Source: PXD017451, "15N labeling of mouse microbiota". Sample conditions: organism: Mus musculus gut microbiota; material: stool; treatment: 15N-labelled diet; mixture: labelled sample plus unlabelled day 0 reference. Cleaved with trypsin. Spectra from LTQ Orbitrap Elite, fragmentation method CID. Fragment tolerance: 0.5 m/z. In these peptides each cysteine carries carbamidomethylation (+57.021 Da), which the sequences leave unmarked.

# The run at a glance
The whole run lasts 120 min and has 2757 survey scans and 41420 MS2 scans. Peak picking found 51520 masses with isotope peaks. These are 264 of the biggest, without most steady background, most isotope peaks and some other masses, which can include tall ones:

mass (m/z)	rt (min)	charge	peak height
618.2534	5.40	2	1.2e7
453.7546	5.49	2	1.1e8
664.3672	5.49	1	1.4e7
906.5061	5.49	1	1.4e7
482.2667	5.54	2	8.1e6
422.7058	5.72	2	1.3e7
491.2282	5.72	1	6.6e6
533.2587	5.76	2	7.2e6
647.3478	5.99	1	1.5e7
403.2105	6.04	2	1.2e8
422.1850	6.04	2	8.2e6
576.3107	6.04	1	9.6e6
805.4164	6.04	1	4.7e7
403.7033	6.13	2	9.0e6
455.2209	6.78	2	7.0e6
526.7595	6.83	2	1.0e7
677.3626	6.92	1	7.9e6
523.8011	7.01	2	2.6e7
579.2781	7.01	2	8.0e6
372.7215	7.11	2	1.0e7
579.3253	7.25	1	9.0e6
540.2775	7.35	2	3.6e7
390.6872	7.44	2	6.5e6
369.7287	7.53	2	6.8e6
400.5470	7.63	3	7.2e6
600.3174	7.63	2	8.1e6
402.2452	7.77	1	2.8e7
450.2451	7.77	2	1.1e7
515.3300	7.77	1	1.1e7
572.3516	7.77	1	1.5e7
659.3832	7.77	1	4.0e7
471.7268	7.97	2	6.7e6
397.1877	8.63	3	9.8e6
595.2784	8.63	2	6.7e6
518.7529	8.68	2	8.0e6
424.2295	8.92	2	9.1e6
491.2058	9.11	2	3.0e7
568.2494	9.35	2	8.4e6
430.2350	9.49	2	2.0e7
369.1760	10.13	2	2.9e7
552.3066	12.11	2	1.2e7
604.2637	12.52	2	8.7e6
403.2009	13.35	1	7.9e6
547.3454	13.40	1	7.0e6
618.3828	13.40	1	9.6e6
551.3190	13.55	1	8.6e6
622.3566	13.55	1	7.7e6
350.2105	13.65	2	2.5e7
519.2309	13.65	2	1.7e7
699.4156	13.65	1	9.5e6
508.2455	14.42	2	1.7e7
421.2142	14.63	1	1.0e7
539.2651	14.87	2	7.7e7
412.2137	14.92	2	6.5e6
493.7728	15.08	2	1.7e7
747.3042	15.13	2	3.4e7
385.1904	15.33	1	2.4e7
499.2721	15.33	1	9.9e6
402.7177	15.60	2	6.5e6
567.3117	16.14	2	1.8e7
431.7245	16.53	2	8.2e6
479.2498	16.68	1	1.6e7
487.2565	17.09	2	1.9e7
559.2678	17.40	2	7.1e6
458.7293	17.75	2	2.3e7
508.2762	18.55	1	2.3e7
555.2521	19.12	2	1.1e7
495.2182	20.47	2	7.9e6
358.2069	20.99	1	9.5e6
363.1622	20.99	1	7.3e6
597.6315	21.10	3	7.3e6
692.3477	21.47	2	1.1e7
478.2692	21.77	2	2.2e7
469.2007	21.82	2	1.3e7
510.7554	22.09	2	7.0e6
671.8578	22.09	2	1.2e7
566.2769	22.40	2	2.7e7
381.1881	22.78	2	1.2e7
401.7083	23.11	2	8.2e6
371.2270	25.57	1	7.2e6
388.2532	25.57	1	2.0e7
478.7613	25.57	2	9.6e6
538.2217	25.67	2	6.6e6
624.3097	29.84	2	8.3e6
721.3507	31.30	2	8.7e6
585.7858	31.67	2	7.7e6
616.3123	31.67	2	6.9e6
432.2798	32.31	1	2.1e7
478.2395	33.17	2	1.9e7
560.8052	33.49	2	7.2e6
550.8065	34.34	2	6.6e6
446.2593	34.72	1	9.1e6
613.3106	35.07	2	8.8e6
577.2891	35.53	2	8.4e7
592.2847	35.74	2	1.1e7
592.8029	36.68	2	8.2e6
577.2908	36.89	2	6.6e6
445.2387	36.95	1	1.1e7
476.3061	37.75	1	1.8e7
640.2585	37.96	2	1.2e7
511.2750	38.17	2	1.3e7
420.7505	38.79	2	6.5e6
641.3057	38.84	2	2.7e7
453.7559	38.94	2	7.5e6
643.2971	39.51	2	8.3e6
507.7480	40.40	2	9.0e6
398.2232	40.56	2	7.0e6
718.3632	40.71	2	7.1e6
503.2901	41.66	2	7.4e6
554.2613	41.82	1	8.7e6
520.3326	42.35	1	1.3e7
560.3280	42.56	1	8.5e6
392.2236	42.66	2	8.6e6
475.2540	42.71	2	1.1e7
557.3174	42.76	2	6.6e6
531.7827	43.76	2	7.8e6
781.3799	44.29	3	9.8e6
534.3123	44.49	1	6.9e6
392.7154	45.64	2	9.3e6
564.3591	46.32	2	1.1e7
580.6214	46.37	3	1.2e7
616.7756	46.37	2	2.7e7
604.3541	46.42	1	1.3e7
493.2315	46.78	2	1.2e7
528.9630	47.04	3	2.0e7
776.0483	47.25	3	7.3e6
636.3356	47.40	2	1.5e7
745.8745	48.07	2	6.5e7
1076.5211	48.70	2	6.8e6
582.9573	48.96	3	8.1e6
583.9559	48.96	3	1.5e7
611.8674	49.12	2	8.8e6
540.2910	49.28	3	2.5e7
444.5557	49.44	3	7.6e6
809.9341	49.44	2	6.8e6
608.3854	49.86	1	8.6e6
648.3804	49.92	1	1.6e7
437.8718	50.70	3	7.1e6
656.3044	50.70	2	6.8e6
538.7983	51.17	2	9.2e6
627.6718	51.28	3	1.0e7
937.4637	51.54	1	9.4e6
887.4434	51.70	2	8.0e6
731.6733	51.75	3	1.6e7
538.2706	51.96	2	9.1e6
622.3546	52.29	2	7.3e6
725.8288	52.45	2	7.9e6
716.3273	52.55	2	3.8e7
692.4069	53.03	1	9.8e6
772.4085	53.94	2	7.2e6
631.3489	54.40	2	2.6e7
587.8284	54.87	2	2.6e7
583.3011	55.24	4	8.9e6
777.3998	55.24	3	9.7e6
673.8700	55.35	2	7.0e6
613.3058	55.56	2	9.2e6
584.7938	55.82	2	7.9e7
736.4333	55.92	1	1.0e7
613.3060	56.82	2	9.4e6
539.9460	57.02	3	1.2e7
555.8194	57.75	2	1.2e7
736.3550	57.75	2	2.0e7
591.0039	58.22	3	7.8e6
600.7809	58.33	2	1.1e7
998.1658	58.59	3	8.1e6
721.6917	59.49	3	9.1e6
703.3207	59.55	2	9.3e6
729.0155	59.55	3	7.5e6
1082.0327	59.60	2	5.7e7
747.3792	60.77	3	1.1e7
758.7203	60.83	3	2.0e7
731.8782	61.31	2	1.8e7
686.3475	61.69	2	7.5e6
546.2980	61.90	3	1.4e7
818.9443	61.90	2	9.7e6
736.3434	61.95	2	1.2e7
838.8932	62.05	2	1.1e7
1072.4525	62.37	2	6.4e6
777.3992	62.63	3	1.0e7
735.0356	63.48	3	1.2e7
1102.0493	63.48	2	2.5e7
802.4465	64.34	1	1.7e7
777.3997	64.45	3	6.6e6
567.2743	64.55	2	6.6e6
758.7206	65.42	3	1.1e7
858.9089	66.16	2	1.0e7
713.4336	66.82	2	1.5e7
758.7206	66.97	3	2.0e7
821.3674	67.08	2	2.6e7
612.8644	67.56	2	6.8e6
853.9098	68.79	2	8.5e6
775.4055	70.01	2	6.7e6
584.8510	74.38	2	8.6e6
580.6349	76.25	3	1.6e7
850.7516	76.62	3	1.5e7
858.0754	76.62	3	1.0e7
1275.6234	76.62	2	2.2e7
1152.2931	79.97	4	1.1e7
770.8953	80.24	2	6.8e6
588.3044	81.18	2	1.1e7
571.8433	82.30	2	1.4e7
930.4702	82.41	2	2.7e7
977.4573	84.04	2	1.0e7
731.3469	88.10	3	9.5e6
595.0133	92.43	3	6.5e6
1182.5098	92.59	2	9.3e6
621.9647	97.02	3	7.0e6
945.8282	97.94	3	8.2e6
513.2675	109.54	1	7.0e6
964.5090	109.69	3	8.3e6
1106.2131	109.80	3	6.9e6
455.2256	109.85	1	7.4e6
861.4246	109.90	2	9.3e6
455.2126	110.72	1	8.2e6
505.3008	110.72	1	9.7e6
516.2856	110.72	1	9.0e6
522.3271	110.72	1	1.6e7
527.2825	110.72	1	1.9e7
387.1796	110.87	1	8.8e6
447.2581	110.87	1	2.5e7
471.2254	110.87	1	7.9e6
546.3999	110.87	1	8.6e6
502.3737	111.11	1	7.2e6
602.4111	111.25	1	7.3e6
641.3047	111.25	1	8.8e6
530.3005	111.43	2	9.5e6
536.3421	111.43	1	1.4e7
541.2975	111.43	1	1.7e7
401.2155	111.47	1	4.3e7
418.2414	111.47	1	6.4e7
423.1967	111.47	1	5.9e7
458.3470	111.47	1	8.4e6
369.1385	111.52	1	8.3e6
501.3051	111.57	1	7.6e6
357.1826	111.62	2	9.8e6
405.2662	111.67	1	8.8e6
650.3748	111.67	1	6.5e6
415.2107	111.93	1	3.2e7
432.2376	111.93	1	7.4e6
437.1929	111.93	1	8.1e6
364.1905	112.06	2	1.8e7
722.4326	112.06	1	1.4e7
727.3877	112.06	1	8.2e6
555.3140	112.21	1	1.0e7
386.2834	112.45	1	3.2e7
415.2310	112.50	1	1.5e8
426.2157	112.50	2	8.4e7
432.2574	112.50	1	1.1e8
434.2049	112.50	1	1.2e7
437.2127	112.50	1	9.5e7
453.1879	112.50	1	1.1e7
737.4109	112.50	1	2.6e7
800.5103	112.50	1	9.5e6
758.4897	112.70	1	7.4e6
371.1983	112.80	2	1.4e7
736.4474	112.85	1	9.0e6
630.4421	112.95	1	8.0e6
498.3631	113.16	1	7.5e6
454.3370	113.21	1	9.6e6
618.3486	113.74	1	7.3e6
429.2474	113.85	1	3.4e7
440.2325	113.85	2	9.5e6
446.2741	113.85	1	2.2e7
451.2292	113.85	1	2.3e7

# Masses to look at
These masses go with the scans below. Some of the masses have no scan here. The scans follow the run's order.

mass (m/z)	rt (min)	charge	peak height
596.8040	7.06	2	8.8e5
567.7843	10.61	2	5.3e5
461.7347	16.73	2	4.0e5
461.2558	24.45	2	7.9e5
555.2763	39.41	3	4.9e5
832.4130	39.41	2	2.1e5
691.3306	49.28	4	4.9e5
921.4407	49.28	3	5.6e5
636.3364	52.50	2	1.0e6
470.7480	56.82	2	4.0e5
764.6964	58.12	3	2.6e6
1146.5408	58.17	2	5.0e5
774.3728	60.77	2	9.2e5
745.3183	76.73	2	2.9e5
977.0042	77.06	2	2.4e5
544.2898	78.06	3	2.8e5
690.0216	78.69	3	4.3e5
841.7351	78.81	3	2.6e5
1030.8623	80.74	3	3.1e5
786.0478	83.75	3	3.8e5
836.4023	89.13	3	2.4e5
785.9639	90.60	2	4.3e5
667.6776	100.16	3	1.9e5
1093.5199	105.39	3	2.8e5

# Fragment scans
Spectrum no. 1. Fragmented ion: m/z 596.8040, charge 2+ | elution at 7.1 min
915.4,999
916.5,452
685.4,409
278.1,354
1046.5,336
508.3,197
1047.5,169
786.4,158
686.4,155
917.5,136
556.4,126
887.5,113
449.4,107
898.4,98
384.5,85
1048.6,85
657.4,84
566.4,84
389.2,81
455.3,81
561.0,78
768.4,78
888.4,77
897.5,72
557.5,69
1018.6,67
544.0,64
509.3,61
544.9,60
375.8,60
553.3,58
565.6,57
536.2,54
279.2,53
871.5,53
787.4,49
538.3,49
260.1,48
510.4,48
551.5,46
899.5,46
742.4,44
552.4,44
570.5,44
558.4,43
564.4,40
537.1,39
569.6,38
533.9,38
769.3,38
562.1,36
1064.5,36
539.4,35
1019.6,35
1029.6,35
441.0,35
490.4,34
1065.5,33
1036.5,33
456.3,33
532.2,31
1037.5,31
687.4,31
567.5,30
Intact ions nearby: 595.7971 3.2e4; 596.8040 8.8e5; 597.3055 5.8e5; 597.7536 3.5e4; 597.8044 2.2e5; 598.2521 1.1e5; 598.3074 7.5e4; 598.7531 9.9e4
Match: RVGAATETEMK - secure
Interpreted peaks: 260.1 y2-H2O, 278.1 y2, 389.2 y3-H2O, 449.4 b9-H2O++, 455.3 b5, 456.3 b5 isotope, 508.3 y4, 509.3 y4 isotope, 538.3 b6-H2O, 556.4 b6, 657.4 a7, 685.4 b7, 686.4 b7 isotope, 768.4 b8-H2O, 786.4 b8, 787.4 b8 isotope, 887.5 a9, 897.5 b9-H2O, 898.4 b9-NH3, 899.5 b9-NH3 isotope, 915.4 b9, 916.5 b9 isotope, 1036.5 y10, 1046.5 b10, 1047.5 b10 isotope

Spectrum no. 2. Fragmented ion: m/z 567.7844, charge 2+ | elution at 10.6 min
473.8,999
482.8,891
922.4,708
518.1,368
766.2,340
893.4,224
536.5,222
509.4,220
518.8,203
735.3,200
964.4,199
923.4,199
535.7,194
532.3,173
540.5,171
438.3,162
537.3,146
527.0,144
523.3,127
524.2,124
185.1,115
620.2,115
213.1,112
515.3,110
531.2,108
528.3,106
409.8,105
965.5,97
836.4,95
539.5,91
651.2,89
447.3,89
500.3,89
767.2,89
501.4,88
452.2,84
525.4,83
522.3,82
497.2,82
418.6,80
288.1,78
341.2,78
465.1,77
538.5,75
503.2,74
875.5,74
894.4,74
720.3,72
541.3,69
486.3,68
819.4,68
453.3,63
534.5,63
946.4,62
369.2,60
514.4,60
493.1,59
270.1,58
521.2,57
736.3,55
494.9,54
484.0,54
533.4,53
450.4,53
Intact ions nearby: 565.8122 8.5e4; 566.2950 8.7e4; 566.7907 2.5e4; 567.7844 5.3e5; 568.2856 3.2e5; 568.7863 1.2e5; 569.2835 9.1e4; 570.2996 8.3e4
Match: VAAGTDM[Oxidation]NALR - secure
Interpreted peaks: 270.1 y2-H2O, 288.1 y2, 341.2 y3-H2O, 447.3 y8++, 473.8 y9-H2O++, 482.8 y9++, 497.2 b6-H2O, 515.3 b6, 518.1 y10++, 620.2 y5, 735.3 y6, 736.3 y6 isotope, 836.4 y7, 875.5 y8-H2O, 893.4 y8, 894.4 y8 isotope, 946.4 y9-H2O, 964.4 y9, 965.5 y9 isotope

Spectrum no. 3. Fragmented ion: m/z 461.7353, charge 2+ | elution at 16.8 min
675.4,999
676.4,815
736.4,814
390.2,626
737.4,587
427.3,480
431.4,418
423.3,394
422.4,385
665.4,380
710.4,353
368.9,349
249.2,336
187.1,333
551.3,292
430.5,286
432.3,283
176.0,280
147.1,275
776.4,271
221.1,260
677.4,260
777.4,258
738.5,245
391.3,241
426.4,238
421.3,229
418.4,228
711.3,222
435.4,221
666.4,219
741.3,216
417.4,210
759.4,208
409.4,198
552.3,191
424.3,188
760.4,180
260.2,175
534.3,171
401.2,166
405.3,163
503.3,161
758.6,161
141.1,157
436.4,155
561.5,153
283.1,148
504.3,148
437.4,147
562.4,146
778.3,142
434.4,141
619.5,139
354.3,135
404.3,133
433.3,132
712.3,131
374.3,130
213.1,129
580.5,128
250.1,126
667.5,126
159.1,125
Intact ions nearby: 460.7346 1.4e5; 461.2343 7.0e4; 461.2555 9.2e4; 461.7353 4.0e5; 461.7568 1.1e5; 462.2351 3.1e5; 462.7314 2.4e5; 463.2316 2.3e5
Match: ADANQYLK - secure
Interpreted peaks: 147.1 y1, 159.1 a2, 187.1 b2, 260.2 y2, 368.9 y6++, 423.3 y3, 426.4 y7++, 534.3 y4-NH3, 551.3 y4, 665.4 y5, 666.4 y5 isotope, 736.4 y6, 759.4 b7-NH3, 776.4 b7

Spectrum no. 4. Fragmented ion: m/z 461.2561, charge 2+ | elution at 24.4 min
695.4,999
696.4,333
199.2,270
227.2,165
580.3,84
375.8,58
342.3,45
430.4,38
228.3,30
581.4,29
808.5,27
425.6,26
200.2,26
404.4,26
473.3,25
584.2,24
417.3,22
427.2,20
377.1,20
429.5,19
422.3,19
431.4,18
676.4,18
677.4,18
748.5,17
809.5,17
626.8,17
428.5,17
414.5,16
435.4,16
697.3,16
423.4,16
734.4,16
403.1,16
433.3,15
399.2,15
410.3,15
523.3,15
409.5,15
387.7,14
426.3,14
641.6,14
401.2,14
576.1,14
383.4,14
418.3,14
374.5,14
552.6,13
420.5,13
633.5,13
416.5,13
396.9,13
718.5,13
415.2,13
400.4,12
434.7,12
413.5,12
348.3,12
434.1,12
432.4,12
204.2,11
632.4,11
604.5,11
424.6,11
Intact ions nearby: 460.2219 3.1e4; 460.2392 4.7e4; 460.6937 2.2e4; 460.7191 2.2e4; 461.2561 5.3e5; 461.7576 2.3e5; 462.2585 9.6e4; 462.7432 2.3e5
Match: LLDGAFTGK - secure
Interpreted peaks: 199.2 a2, 227.2 b2, 342.3 b3, 580.3 y6, 581.4 y6 isotope, 695.4 y7, 696.4 y7 isotope, 808.5 y8, 809.5 y8 isotope

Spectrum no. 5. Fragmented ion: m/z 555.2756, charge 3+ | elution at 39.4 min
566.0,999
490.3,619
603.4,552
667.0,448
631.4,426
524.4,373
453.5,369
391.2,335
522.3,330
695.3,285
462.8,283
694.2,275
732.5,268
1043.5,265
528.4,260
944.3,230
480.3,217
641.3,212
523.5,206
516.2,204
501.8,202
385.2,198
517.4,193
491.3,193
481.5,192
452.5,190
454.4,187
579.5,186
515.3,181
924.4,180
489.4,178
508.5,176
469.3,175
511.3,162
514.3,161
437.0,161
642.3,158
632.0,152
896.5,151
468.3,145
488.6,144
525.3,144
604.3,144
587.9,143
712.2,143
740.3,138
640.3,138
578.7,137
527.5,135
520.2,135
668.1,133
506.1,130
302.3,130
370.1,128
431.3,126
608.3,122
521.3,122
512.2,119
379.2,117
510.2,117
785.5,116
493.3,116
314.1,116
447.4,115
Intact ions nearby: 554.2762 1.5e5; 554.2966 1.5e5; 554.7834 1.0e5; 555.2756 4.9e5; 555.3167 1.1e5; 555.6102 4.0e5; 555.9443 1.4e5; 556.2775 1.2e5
Match: EAMAMGADKGVLVTDR - secure
Interpreted peaks: 314.1 b3-H2O, 385.2 b4-H2O, 391.2 y3, 453.5 b9++, 490.3 y4, 491.3 y4 isotope, 501.8 y9++, 516.2 b5-H2O, 522.3 b11-H2O++, 566.0 y11++, 587.9 b12++, 603.4 y5, 604.3 y5 isotope, 631.4 y12++, 667.0 y13++, 732.5 y14++

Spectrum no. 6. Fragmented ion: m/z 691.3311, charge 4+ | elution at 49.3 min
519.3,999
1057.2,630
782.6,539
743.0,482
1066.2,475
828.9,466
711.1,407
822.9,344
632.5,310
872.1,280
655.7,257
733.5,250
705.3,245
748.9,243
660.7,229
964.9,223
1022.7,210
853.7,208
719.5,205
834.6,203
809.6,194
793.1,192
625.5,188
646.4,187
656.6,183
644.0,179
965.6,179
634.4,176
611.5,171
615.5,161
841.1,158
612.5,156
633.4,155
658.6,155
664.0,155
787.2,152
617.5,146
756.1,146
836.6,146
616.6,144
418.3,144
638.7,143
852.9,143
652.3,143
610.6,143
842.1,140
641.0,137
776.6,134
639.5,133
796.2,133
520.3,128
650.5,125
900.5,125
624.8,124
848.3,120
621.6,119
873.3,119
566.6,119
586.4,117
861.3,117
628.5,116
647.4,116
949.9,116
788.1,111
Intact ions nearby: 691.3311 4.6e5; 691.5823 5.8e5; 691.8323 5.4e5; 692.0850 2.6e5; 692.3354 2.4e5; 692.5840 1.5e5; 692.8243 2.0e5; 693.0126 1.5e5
Match: YDSSQGKYELADKVSAGEDSITVDGK - secure
Interpreted peaks: 418.3 y4, 519.3 y5, 520.3 y5 isotope, 586.4 b10++, 632.5 y6, 633.4 y6 isotope, 711.1 b20+++, 719.5 y7, 782.6 b22+++, 793.1 b14++, 828.9 y24+++, 834.6 y8, 836.6 b15++, 872.1 b16++, 900.5 b17++, 964.9 b18++, 1022.7 b19++, 1057.2 b20-H2O++, 1066.2 b20++

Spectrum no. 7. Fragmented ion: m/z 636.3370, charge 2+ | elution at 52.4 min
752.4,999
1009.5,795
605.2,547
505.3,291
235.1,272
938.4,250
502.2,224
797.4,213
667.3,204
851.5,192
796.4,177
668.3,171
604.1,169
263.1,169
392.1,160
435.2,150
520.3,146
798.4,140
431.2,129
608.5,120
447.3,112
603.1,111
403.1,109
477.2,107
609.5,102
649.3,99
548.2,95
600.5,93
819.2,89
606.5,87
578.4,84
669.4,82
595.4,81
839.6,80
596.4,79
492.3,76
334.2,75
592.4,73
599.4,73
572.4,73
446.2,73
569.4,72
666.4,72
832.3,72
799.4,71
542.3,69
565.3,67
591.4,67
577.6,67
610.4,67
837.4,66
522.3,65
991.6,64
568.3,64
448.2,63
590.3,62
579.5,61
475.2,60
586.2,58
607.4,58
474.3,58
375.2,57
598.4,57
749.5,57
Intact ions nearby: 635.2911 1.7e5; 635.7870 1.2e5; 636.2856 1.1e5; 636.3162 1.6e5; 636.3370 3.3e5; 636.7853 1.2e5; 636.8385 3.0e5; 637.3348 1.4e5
Match: YVASVFGLSGSGK - secure
Interpreted peaks: 235.1 a2, 263.1 b2, 334.2 b3, 403.1 b4-H2O, 435.2 y5, 492.3 a5, 502.2 b5-H2O, 505.3 y11++, 520.3 b5, 548.2 y6, 605.2 y7, 649.3 b6-H2O, 667.3 b6, 752.4 y8, 837.4 b8, 851.5 y9, 938.4 y10, 991.6 y11-H2O, 1009.5 y11

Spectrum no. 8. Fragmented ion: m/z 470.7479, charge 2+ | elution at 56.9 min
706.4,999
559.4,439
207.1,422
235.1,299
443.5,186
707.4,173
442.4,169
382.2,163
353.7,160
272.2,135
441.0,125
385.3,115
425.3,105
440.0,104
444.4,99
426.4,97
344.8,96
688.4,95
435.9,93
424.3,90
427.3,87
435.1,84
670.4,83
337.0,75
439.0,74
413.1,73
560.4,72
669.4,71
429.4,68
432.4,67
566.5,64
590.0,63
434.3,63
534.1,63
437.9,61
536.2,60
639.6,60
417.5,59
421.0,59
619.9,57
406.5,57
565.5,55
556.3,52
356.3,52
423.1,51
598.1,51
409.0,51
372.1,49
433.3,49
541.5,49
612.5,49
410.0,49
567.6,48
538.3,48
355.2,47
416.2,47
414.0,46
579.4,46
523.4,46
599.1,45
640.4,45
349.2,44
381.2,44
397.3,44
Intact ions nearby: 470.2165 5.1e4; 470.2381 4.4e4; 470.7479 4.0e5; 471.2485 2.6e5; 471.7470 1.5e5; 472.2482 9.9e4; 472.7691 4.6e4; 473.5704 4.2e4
Match: SFFSSLPR - secure
Interpreted peaks: 207.1 a2, 235.1 b2, 272.2 y2, 353.7 y6++, 382.2 b3, 385.3 y3, 538.3 b5-H2O, 556.3 b5, 559.4 y5, 560.4 y5 isotope, 669.4 b6, 688.4 y6-H2O, 706.4 y6, 707.4 y6 isotope

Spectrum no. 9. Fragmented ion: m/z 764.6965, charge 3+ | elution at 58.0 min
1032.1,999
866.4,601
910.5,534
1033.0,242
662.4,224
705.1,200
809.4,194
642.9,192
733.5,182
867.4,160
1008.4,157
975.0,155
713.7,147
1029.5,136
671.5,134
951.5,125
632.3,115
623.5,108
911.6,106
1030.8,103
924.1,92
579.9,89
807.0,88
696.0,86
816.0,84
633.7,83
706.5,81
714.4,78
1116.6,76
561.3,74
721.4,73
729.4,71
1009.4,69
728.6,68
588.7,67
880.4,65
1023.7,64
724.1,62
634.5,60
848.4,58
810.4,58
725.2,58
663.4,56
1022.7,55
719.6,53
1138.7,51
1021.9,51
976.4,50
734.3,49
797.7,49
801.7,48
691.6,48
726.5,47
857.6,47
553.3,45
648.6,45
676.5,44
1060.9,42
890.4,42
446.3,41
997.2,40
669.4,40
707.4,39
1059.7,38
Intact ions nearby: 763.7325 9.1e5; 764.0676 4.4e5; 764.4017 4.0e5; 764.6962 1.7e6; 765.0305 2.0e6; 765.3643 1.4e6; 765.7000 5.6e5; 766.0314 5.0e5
Match: TLHPDNMAAGPASYGFTDTLGR - secure
Interpreted peaks: 446.3 y4, 553.3 b11++, 561.3 y5, 579.9 b12-H2O++, 623.5 b13-H2O++, 632.3 b13++, 642.9 y12++, 662.4 y6, 663.4 y6 isotope, 671.5 y13++, 713.7 b14++, 733.5 b15-H2O++ or y15-H2O++, 807.0 b16-H2O++, 809.4 b7 or y7, 816.0 b16++, 848.4 y8-H2O, 866.4 y8, 867.4 y8 isotope, 880.4 b8, 924.1 b18++, 951.5 b9, 1008.4 b10, 1009.4 b10 isotope, 1029.5 y9, 1059.7 b21++, 1116.6 y10

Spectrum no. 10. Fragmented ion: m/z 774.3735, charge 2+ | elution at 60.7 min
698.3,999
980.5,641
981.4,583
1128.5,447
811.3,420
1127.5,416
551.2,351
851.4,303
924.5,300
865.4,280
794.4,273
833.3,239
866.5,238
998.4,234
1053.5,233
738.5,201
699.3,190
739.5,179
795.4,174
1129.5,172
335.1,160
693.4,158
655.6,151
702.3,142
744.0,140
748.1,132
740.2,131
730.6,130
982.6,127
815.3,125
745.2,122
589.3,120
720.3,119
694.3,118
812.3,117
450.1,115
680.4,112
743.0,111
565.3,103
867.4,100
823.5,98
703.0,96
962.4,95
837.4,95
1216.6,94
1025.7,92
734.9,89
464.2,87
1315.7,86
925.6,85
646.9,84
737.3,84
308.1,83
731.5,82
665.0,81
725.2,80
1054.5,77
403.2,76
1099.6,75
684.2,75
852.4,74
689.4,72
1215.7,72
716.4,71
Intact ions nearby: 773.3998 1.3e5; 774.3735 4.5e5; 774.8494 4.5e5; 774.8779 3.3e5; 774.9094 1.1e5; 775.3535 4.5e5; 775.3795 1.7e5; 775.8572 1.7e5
Match: YGSIFDATQTMVSK - secure
Interpreted peaks: 308.1 b3, 403.2 b4-H2O, 464.2 y4, 565.3 y5, 693.4 y6, 794.4 y7, 795.4 y7 isotope, 837.4 b8-H2O, 865.4 y8, 962.4 y9-H2O, 980.5 y9, 1127.5 y10, 1215.7 b11

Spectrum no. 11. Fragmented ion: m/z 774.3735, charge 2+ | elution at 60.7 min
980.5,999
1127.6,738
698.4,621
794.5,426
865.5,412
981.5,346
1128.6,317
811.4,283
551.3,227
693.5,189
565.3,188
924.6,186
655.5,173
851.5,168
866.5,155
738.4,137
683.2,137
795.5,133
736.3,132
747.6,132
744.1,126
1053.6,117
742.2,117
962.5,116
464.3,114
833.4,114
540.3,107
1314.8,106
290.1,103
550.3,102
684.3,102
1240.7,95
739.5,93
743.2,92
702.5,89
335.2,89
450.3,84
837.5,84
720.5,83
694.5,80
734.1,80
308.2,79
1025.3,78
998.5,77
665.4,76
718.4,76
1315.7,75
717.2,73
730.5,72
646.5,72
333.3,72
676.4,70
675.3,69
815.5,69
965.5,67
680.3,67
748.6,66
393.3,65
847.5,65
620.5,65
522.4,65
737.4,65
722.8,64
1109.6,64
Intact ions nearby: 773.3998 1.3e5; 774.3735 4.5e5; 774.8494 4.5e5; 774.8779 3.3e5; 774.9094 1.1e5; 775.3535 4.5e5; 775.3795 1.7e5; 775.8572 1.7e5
The same precursor as scan 10 and at about the same time. Recurring here: that scan's b3, y4, y5, y6, y7, y8, y9 and y10.
Match: YGSIFDATQTMVSK - secure
Interpreted peaks: 290.1 b3-H2O, 308.2 b3, 333.3 y3, 393.3 a4, 464.3 y4, 540.3 a5, 550.3 b5-H2O, 551.3 b5-NH3, 565.3 y5, 665.4 b6-H2O, 676.4 y6-NH3, 683.2 b6, 693.5 y6, 694.5 y6 isotope, 736.3 b7-H2O, 737.4 b7-H2O isotope, 794.5 y7, 795.5 y7 isotope, 847.5 y8-H2O, 865.5 y8, 866.5 y8 isotope, 962.5 y9-H2O, 965.5 b9-H2O, 980.5 y9, 981.5 y9 isotope, 1109.6 y10-H2O, 1127.6 y10, 1128.6 y10 isotope, 1240.7 y11, 1314.8 b12, 1315.7 b12 isotope

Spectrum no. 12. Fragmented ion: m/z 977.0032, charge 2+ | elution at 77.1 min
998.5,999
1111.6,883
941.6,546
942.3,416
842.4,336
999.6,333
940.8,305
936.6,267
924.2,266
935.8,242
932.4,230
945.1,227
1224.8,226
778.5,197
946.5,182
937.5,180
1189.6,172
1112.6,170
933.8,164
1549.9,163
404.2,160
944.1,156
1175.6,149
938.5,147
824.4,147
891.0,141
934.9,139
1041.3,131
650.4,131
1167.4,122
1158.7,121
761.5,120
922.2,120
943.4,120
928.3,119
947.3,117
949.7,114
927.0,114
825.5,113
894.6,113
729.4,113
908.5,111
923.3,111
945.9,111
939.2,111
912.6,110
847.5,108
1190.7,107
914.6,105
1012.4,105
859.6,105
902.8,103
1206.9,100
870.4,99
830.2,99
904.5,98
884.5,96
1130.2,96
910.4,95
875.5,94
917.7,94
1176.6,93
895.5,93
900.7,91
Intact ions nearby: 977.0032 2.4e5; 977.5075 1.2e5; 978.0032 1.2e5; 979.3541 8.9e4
Match: LDEENQIIGYQFVSLGK - probable
Interpreted peaks: 404.2 y4, 650.4 y6, 729.4 b6, 761.5 y7-NH3, 778.5 y7, 824.4 b7-H2O, 842.4 b7, 941.6 y8, 998.5 y9, 999.6 y9 isotope, 1012.4 b9, 1111.6 y10, 1112.6 y10 isotope, 1158.7 b10-NH3, 1175.6 b10, 1176.6 b10 isotope, 1224.8 y11, 1549.9 b13

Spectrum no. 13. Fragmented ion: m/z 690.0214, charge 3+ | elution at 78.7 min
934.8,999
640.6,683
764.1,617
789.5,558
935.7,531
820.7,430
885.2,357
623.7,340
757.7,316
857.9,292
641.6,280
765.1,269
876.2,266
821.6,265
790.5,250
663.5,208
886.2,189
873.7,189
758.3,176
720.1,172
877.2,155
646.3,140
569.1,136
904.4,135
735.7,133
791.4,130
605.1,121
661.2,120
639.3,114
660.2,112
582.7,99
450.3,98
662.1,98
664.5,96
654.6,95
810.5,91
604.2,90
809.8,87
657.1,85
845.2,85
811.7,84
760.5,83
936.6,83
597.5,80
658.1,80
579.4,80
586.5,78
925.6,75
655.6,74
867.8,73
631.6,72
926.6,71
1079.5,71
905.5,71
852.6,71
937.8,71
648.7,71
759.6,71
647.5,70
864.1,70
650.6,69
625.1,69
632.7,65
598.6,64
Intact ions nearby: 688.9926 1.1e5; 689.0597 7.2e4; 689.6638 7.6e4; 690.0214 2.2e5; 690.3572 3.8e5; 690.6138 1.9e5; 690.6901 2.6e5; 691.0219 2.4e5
Match: unassigned

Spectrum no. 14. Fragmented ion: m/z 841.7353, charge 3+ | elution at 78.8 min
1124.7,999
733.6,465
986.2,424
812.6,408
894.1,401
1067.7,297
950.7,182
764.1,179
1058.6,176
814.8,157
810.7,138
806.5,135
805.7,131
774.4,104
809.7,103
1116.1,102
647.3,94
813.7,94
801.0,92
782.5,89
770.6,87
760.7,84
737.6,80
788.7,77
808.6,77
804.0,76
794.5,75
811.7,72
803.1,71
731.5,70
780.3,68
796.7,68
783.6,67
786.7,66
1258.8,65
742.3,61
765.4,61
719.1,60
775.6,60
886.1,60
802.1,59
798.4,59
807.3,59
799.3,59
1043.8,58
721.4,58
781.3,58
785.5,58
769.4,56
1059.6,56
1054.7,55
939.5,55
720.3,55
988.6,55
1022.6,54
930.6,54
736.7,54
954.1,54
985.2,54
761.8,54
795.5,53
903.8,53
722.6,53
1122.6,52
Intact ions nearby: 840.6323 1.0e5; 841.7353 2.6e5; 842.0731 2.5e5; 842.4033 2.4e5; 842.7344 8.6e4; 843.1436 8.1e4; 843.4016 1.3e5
Match: FQNYALYPHMTVFDNM[Oxidation]AFGLK - probable
Interpreted peaks: 733.6 b12++, 737.6 b6, 764.1 y13++, 812.6 y14++, 894.1 y15++, 950.7 y16++, 986.2 y17++, 1058.6 y9, 1059.6 y9 isotope, 1067.7 y18++, 1124.7 y19++, 1258.8 y11

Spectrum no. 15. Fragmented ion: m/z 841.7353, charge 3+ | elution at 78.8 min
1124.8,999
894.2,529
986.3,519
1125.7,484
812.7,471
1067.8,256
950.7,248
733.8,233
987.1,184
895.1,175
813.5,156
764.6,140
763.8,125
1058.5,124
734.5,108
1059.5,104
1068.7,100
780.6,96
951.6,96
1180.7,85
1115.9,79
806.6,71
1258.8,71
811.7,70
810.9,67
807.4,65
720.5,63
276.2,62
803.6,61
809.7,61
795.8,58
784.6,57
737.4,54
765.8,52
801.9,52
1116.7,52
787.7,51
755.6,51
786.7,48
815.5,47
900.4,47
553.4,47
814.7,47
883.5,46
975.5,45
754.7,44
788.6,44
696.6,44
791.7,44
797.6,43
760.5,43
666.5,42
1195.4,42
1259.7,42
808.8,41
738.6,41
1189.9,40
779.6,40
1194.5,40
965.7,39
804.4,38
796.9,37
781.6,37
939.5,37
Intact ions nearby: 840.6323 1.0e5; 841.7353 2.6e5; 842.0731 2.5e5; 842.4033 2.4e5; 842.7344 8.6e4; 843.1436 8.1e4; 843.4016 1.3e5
The same precursor as scan 14 and at about the same time. The peaks in common include scan 14's y11, y13++, y14++, y15++, y16++, y17++, y18++ and y19++.
Match: FQNYALYPHMTVFDNM[Oxidation]AFGLK - favoured; else FQNYALYPHM[Oxidation]TVFDNMAFGLK - outside chance
Interpreted peaks (best match): 276.2 b2, 553.4 b4, 733.8 b12++, 737.4 b6, 763.8 y13++, 812.7 y14++, 883.5 b7-NH3, 894.2 y15++, 900.4 b7, 950.7 y16++, 986.3 y17++, 1058.5 y9, 1059.5 y9 isotope, 1067.8 y18++, 1124.8 y19++, 1258.8 y11, 1259.7 y11 isotope

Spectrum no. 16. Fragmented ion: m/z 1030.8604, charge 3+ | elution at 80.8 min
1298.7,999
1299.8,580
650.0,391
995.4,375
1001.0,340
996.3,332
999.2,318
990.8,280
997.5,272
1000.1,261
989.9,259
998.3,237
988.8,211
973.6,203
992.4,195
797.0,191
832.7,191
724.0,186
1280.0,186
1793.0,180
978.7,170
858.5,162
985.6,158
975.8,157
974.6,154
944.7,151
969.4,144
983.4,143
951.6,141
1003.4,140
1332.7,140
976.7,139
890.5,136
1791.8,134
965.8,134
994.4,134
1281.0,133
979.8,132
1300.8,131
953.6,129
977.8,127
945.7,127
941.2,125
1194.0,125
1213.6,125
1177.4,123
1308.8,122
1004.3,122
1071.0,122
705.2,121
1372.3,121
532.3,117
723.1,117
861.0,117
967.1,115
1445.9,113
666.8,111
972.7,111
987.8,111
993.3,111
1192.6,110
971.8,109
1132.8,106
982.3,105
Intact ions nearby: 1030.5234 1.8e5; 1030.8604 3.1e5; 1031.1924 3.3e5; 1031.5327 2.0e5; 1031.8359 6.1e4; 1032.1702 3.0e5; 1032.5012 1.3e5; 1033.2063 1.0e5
Match: no confident match

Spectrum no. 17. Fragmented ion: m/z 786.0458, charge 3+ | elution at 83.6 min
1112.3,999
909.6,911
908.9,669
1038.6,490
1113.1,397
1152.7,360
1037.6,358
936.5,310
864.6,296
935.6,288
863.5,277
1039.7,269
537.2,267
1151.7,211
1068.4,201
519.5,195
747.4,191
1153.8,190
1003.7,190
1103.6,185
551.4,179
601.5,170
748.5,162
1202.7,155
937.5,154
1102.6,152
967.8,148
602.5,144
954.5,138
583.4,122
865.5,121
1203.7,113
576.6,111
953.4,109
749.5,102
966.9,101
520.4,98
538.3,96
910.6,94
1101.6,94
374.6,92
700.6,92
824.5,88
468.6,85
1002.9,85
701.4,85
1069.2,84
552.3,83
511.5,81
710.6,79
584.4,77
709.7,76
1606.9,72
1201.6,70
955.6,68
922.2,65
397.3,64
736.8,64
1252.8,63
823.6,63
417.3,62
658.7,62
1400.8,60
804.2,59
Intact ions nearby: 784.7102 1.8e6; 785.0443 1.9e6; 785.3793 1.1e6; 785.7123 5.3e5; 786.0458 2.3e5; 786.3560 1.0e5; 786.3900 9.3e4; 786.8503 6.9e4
Match: unassigned

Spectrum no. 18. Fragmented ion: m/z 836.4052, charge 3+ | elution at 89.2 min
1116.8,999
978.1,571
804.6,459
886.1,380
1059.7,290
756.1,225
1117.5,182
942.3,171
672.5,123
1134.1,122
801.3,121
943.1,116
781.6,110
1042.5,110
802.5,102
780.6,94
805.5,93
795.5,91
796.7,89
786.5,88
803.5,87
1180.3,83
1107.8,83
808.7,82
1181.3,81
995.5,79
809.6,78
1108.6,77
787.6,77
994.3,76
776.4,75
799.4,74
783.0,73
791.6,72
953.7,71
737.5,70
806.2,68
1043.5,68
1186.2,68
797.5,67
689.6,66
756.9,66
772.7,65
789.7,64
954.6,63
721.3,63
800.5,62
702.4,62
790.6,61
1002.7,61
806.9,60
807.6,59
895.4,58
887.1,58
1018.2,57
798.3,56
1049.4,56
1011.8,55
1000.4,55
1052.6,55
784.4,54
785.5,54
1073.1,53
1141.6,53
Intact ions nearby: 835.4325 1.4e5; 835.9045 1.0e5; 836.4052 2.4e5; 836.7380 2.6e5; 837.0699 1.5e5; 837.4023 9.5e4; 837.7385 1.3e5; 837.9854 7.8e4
Compared with scan 14, this peptide measures about 15.99 Da lighter. The peaks in common include that scan's b6. Moved by the same mass, divided by the ion's charge: scan 14's y9 to 1042.5, y13++ to 756.1, y14++ to 804.6, y15++ to 886.1, y16++ to 942.3.
Match: FQNYALYPHMTVFDNMAFGLK - secure
Interpreted peaks: 737.5 b6, 756.1 y13++, 780.6 y7, 795.5 y14-H2O++, 804.6 y14++, 886.1 y15++, 895.4 y8, 942.3 y16++, 978.1 y17++, 1042.5 y9, 1043.5 y9 isotope, 1059.7 y18++, 1116.8 y19++, 1141.6 y10

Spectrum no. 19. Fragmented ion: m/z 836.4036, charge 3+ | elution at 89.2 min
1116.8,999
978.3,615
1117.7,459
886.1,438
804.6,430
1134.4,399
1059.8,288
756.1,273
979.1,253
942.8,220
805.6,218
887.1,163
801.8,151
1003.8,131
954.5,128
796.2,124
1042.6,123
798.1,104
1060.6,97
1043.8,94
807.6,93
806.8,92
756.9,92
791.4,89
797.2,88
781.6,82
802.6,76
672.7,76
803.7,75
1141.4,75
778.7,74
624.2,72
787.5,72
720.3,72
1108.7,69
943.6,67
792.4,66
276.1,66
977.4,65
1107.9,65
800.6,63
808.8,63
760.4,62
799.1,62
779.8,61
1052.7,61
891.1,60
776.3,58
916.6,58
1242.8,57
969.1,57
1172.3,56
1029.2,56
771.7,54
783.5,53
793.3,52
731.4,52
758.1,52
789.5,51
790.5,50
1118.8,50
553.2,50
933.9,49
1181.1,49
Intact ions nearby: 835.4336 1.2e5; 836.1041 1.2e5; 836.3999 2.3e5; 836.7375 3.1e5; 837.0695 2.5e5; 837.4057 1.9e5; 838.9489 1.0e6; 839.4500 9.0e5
The same precursor as scan 18 and at about the same time. Shared peaks include that scan's y9, y13++, y14++, y15++, y16++, y17++, y18++ and y19++.
Match: FQNYALYPHMTVFDNMAFGLK - secure
Interpreted peaks: 276.1 b2, 553.2 b4, 624.2 b5, 720.3 b6-NH3, 756.1 y13++, 798.1 b13-H2O++, 804.6 y14++, 886.1 y15++, 942.8 y16++, 978.3 y17++, 1042.6 y9, 1043.8 y9 isotope, 1059.8 y18++, 1116.8 y19++, 1134.4 b9, 1242.8 y11

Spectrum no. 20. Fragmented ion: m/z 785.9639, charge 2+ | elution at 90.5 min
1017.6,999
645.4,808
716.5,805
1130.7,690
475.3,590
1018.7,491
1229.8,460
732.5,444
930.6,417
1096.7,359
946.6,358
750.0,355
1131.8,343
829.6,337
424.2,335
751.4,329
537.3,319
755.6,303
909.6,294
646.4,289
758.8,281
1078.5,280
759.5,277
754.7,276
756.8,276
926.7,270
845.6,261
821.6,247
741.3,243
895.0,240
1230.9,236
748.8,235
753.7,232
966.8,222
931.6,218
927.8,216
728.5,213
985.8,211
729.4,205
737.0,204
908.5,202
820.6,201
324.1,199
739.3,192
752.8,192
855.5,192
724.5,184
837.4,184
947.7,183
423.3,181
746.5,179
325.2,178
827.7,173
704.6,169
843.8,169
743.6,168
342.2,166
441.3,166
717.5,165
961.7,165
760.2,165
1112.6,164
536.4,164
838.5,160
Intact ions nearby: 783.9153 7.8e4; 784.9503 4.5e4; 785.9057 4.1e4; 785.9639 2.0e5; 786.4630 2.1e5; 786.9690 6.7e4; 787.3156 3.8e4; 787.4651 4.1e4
Match: QNVVLATISGLSQLK - secure
Interpreted peaks: 324.1 b3-H2O, 342.2 b3, 423.3 b4-H2O, 424.2 b4-NH3, 441.3 b4, 475.3 y4, 536.4 b5-H2O, 537.3 b5-NH3, 645.4 y6, 646.4 y6 isotope, 732.5 y7, 821.6 b8-H2O, 845.6 y8, 908.5 b9-H2O, 909.6 b9-NH3, 926.7 b9, 946.6 y9, 947.7 y9 isotope, 1017.6 y10, 1018.7 y10 isotope, 1096.7 b11, 1130.7 y11, 1131.8 y11 isotope, 1229.8 y12, 1230.9 y12 isotope

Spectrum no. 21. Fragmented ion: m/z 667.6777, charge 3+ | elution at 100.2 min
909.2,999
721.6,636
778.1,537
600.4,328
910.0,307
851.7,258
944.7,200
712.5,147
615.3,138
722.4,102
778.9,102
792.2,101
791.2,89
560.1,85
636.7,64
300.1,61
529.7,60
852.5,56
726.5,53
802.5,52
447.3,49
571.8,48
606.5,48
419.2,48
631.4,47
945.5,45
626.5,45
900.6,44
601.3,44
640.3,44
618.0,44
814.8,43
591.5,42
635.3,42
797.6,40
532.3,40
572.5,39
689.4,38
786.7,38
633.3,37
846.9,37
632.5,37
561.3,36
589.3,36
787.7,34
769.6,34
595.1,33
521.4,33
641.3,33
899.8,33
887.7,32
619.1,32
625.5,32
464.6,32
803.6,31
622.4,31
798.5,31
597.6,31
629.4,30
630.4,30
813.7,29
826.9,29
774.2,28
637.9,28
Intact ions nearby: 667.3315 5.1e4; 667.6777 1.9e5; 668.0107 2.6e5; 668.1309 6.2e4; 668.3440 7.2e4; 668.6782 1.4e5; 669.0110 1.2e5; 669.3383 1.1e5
Match: LADFIEIGTLMAHDALDR - secure
Interpreted peaks: 300.1 b3, 447.3 b4, 560.1 b5, 561.3 b5 isotope, 589.3 y5, 600.4 y11++, 689.4 b6, 712.5 y13-H2O++, 721.6 y13++, 726.5 y6, 778.1 y14++, 791.2 b15-H2O++, 802.5 b7, 803.6 b7 isotope, 851.7 y15++, 909.2 y16++, 944.7 y17++

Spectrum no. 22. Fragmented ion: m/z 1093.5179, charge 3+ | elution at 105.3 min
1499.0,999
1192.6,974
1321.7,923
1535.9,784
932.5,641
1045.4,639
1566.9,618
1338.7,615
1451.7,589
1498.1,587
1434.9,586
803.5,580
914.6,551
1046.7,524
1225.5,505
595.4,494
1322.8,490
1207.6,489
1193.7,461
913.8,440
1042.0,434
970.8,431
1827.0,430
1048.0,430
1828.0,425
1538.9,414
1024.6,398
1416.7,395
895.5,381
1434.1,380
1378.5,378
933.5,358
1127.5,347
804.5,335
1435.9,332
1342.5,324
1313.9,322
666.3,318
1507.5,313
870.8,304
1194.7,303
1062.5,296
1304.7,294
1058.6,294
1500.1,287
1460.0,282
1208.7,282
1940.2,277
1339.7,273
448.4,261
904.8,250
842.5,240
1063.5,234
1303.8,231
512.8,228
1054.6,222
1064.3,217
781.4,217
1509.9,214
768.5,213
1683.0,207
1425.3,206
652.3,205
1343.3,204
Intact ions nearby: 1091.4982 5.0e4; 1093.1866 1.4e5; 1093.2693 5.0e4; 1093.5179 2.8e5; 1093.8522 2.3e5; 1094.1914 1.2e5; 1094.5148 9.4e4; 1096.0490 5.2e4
Match: HQQEEENEGGSILSGFTLEFLEHAFSVDK with an M+1 precursor - probable
Interpreted peaks: 448.4 y4 or b7++, 512.8 b8++, 595.4 y5, 652.3 b5, 768.5 y13++, 781.4 b6, 803.5 y7, 804.5 y7 isotope, 870.8 y15++, 895.5 b7, 932.5 y8, 933.5 y8 isotope, 970.8 y17++, 1024.6 b8, 1127.5 y21++, 1192.6 y10, 1193.7 y10 isotope, 1207.6 b11-H2O, 1208.7 b11-H2O isotope, 1225.5 b11, 1303.8 y11-H2O, 1304.7 y11-NH3, 1313.9 y24++, 1321.7 y11, 1322.8 y11 isotope, 1338.7 b12, 1339.7 b12 isotope, 1342.5 b24++, 1378.5 y25++, 1434.9 y12, 1435.9 y12 isotope, 1451.7 b13, 1535.9 y13, 1538.9 b14, 1683.0 y14, 1827.0 y16, 1828.0 y16 isotope, 1940.2 y17

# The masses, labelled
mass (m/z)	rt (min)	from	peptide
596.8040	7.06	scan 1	RVGAATETEMK
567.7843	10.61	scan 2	VAAGTDM[Oxidation]NALR
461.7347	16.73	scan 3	ADANQYLK
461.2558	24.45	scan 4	LLDGAFTGK
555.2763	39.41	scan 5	EAMAMGADKGVLVTDR
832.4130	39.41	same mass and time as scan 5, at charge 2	EAMAMGADKGVLVTDR
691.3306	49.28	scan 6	YDSSQGKYELADKVSAGEDSITVDGK
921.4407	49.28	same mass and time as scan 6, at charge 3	YDSSQGKYELADKVSAGEDSITVDGK
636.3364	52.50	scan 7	YVASVFGLSGSGK
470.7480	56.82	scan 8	SFFSSLPR
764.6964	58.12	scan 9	TLHPDNMAAGPASYGFTDTLGR
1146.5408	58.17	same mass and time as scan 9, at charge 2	TLHPDNMAAGPASYGFTDTLGR
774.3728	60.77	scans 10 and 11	YGSIFDATQTMVSK
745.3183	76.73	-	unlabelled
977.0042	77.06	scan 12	LDEENQIIGYQFVSLGK
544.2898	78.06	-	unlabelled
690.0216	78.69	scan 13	unlabelled
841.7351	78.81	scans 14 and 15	FQNYALYPHMTVFDNM[Oxidation]AFGLK
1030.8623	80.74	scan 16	unlabelled
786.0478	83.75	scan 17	unlabelled
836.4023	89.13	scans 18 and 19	FQNYALYPHMTVFDNMAFGLK
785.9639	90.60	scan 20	QNVVLATISGLSQLK
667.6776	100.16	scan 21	LADFIEIGTLMAHDALDR
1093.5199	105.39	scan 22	HQQEEENEGGSILSGFTLEFLEHAFSVDK with an M+1 precursor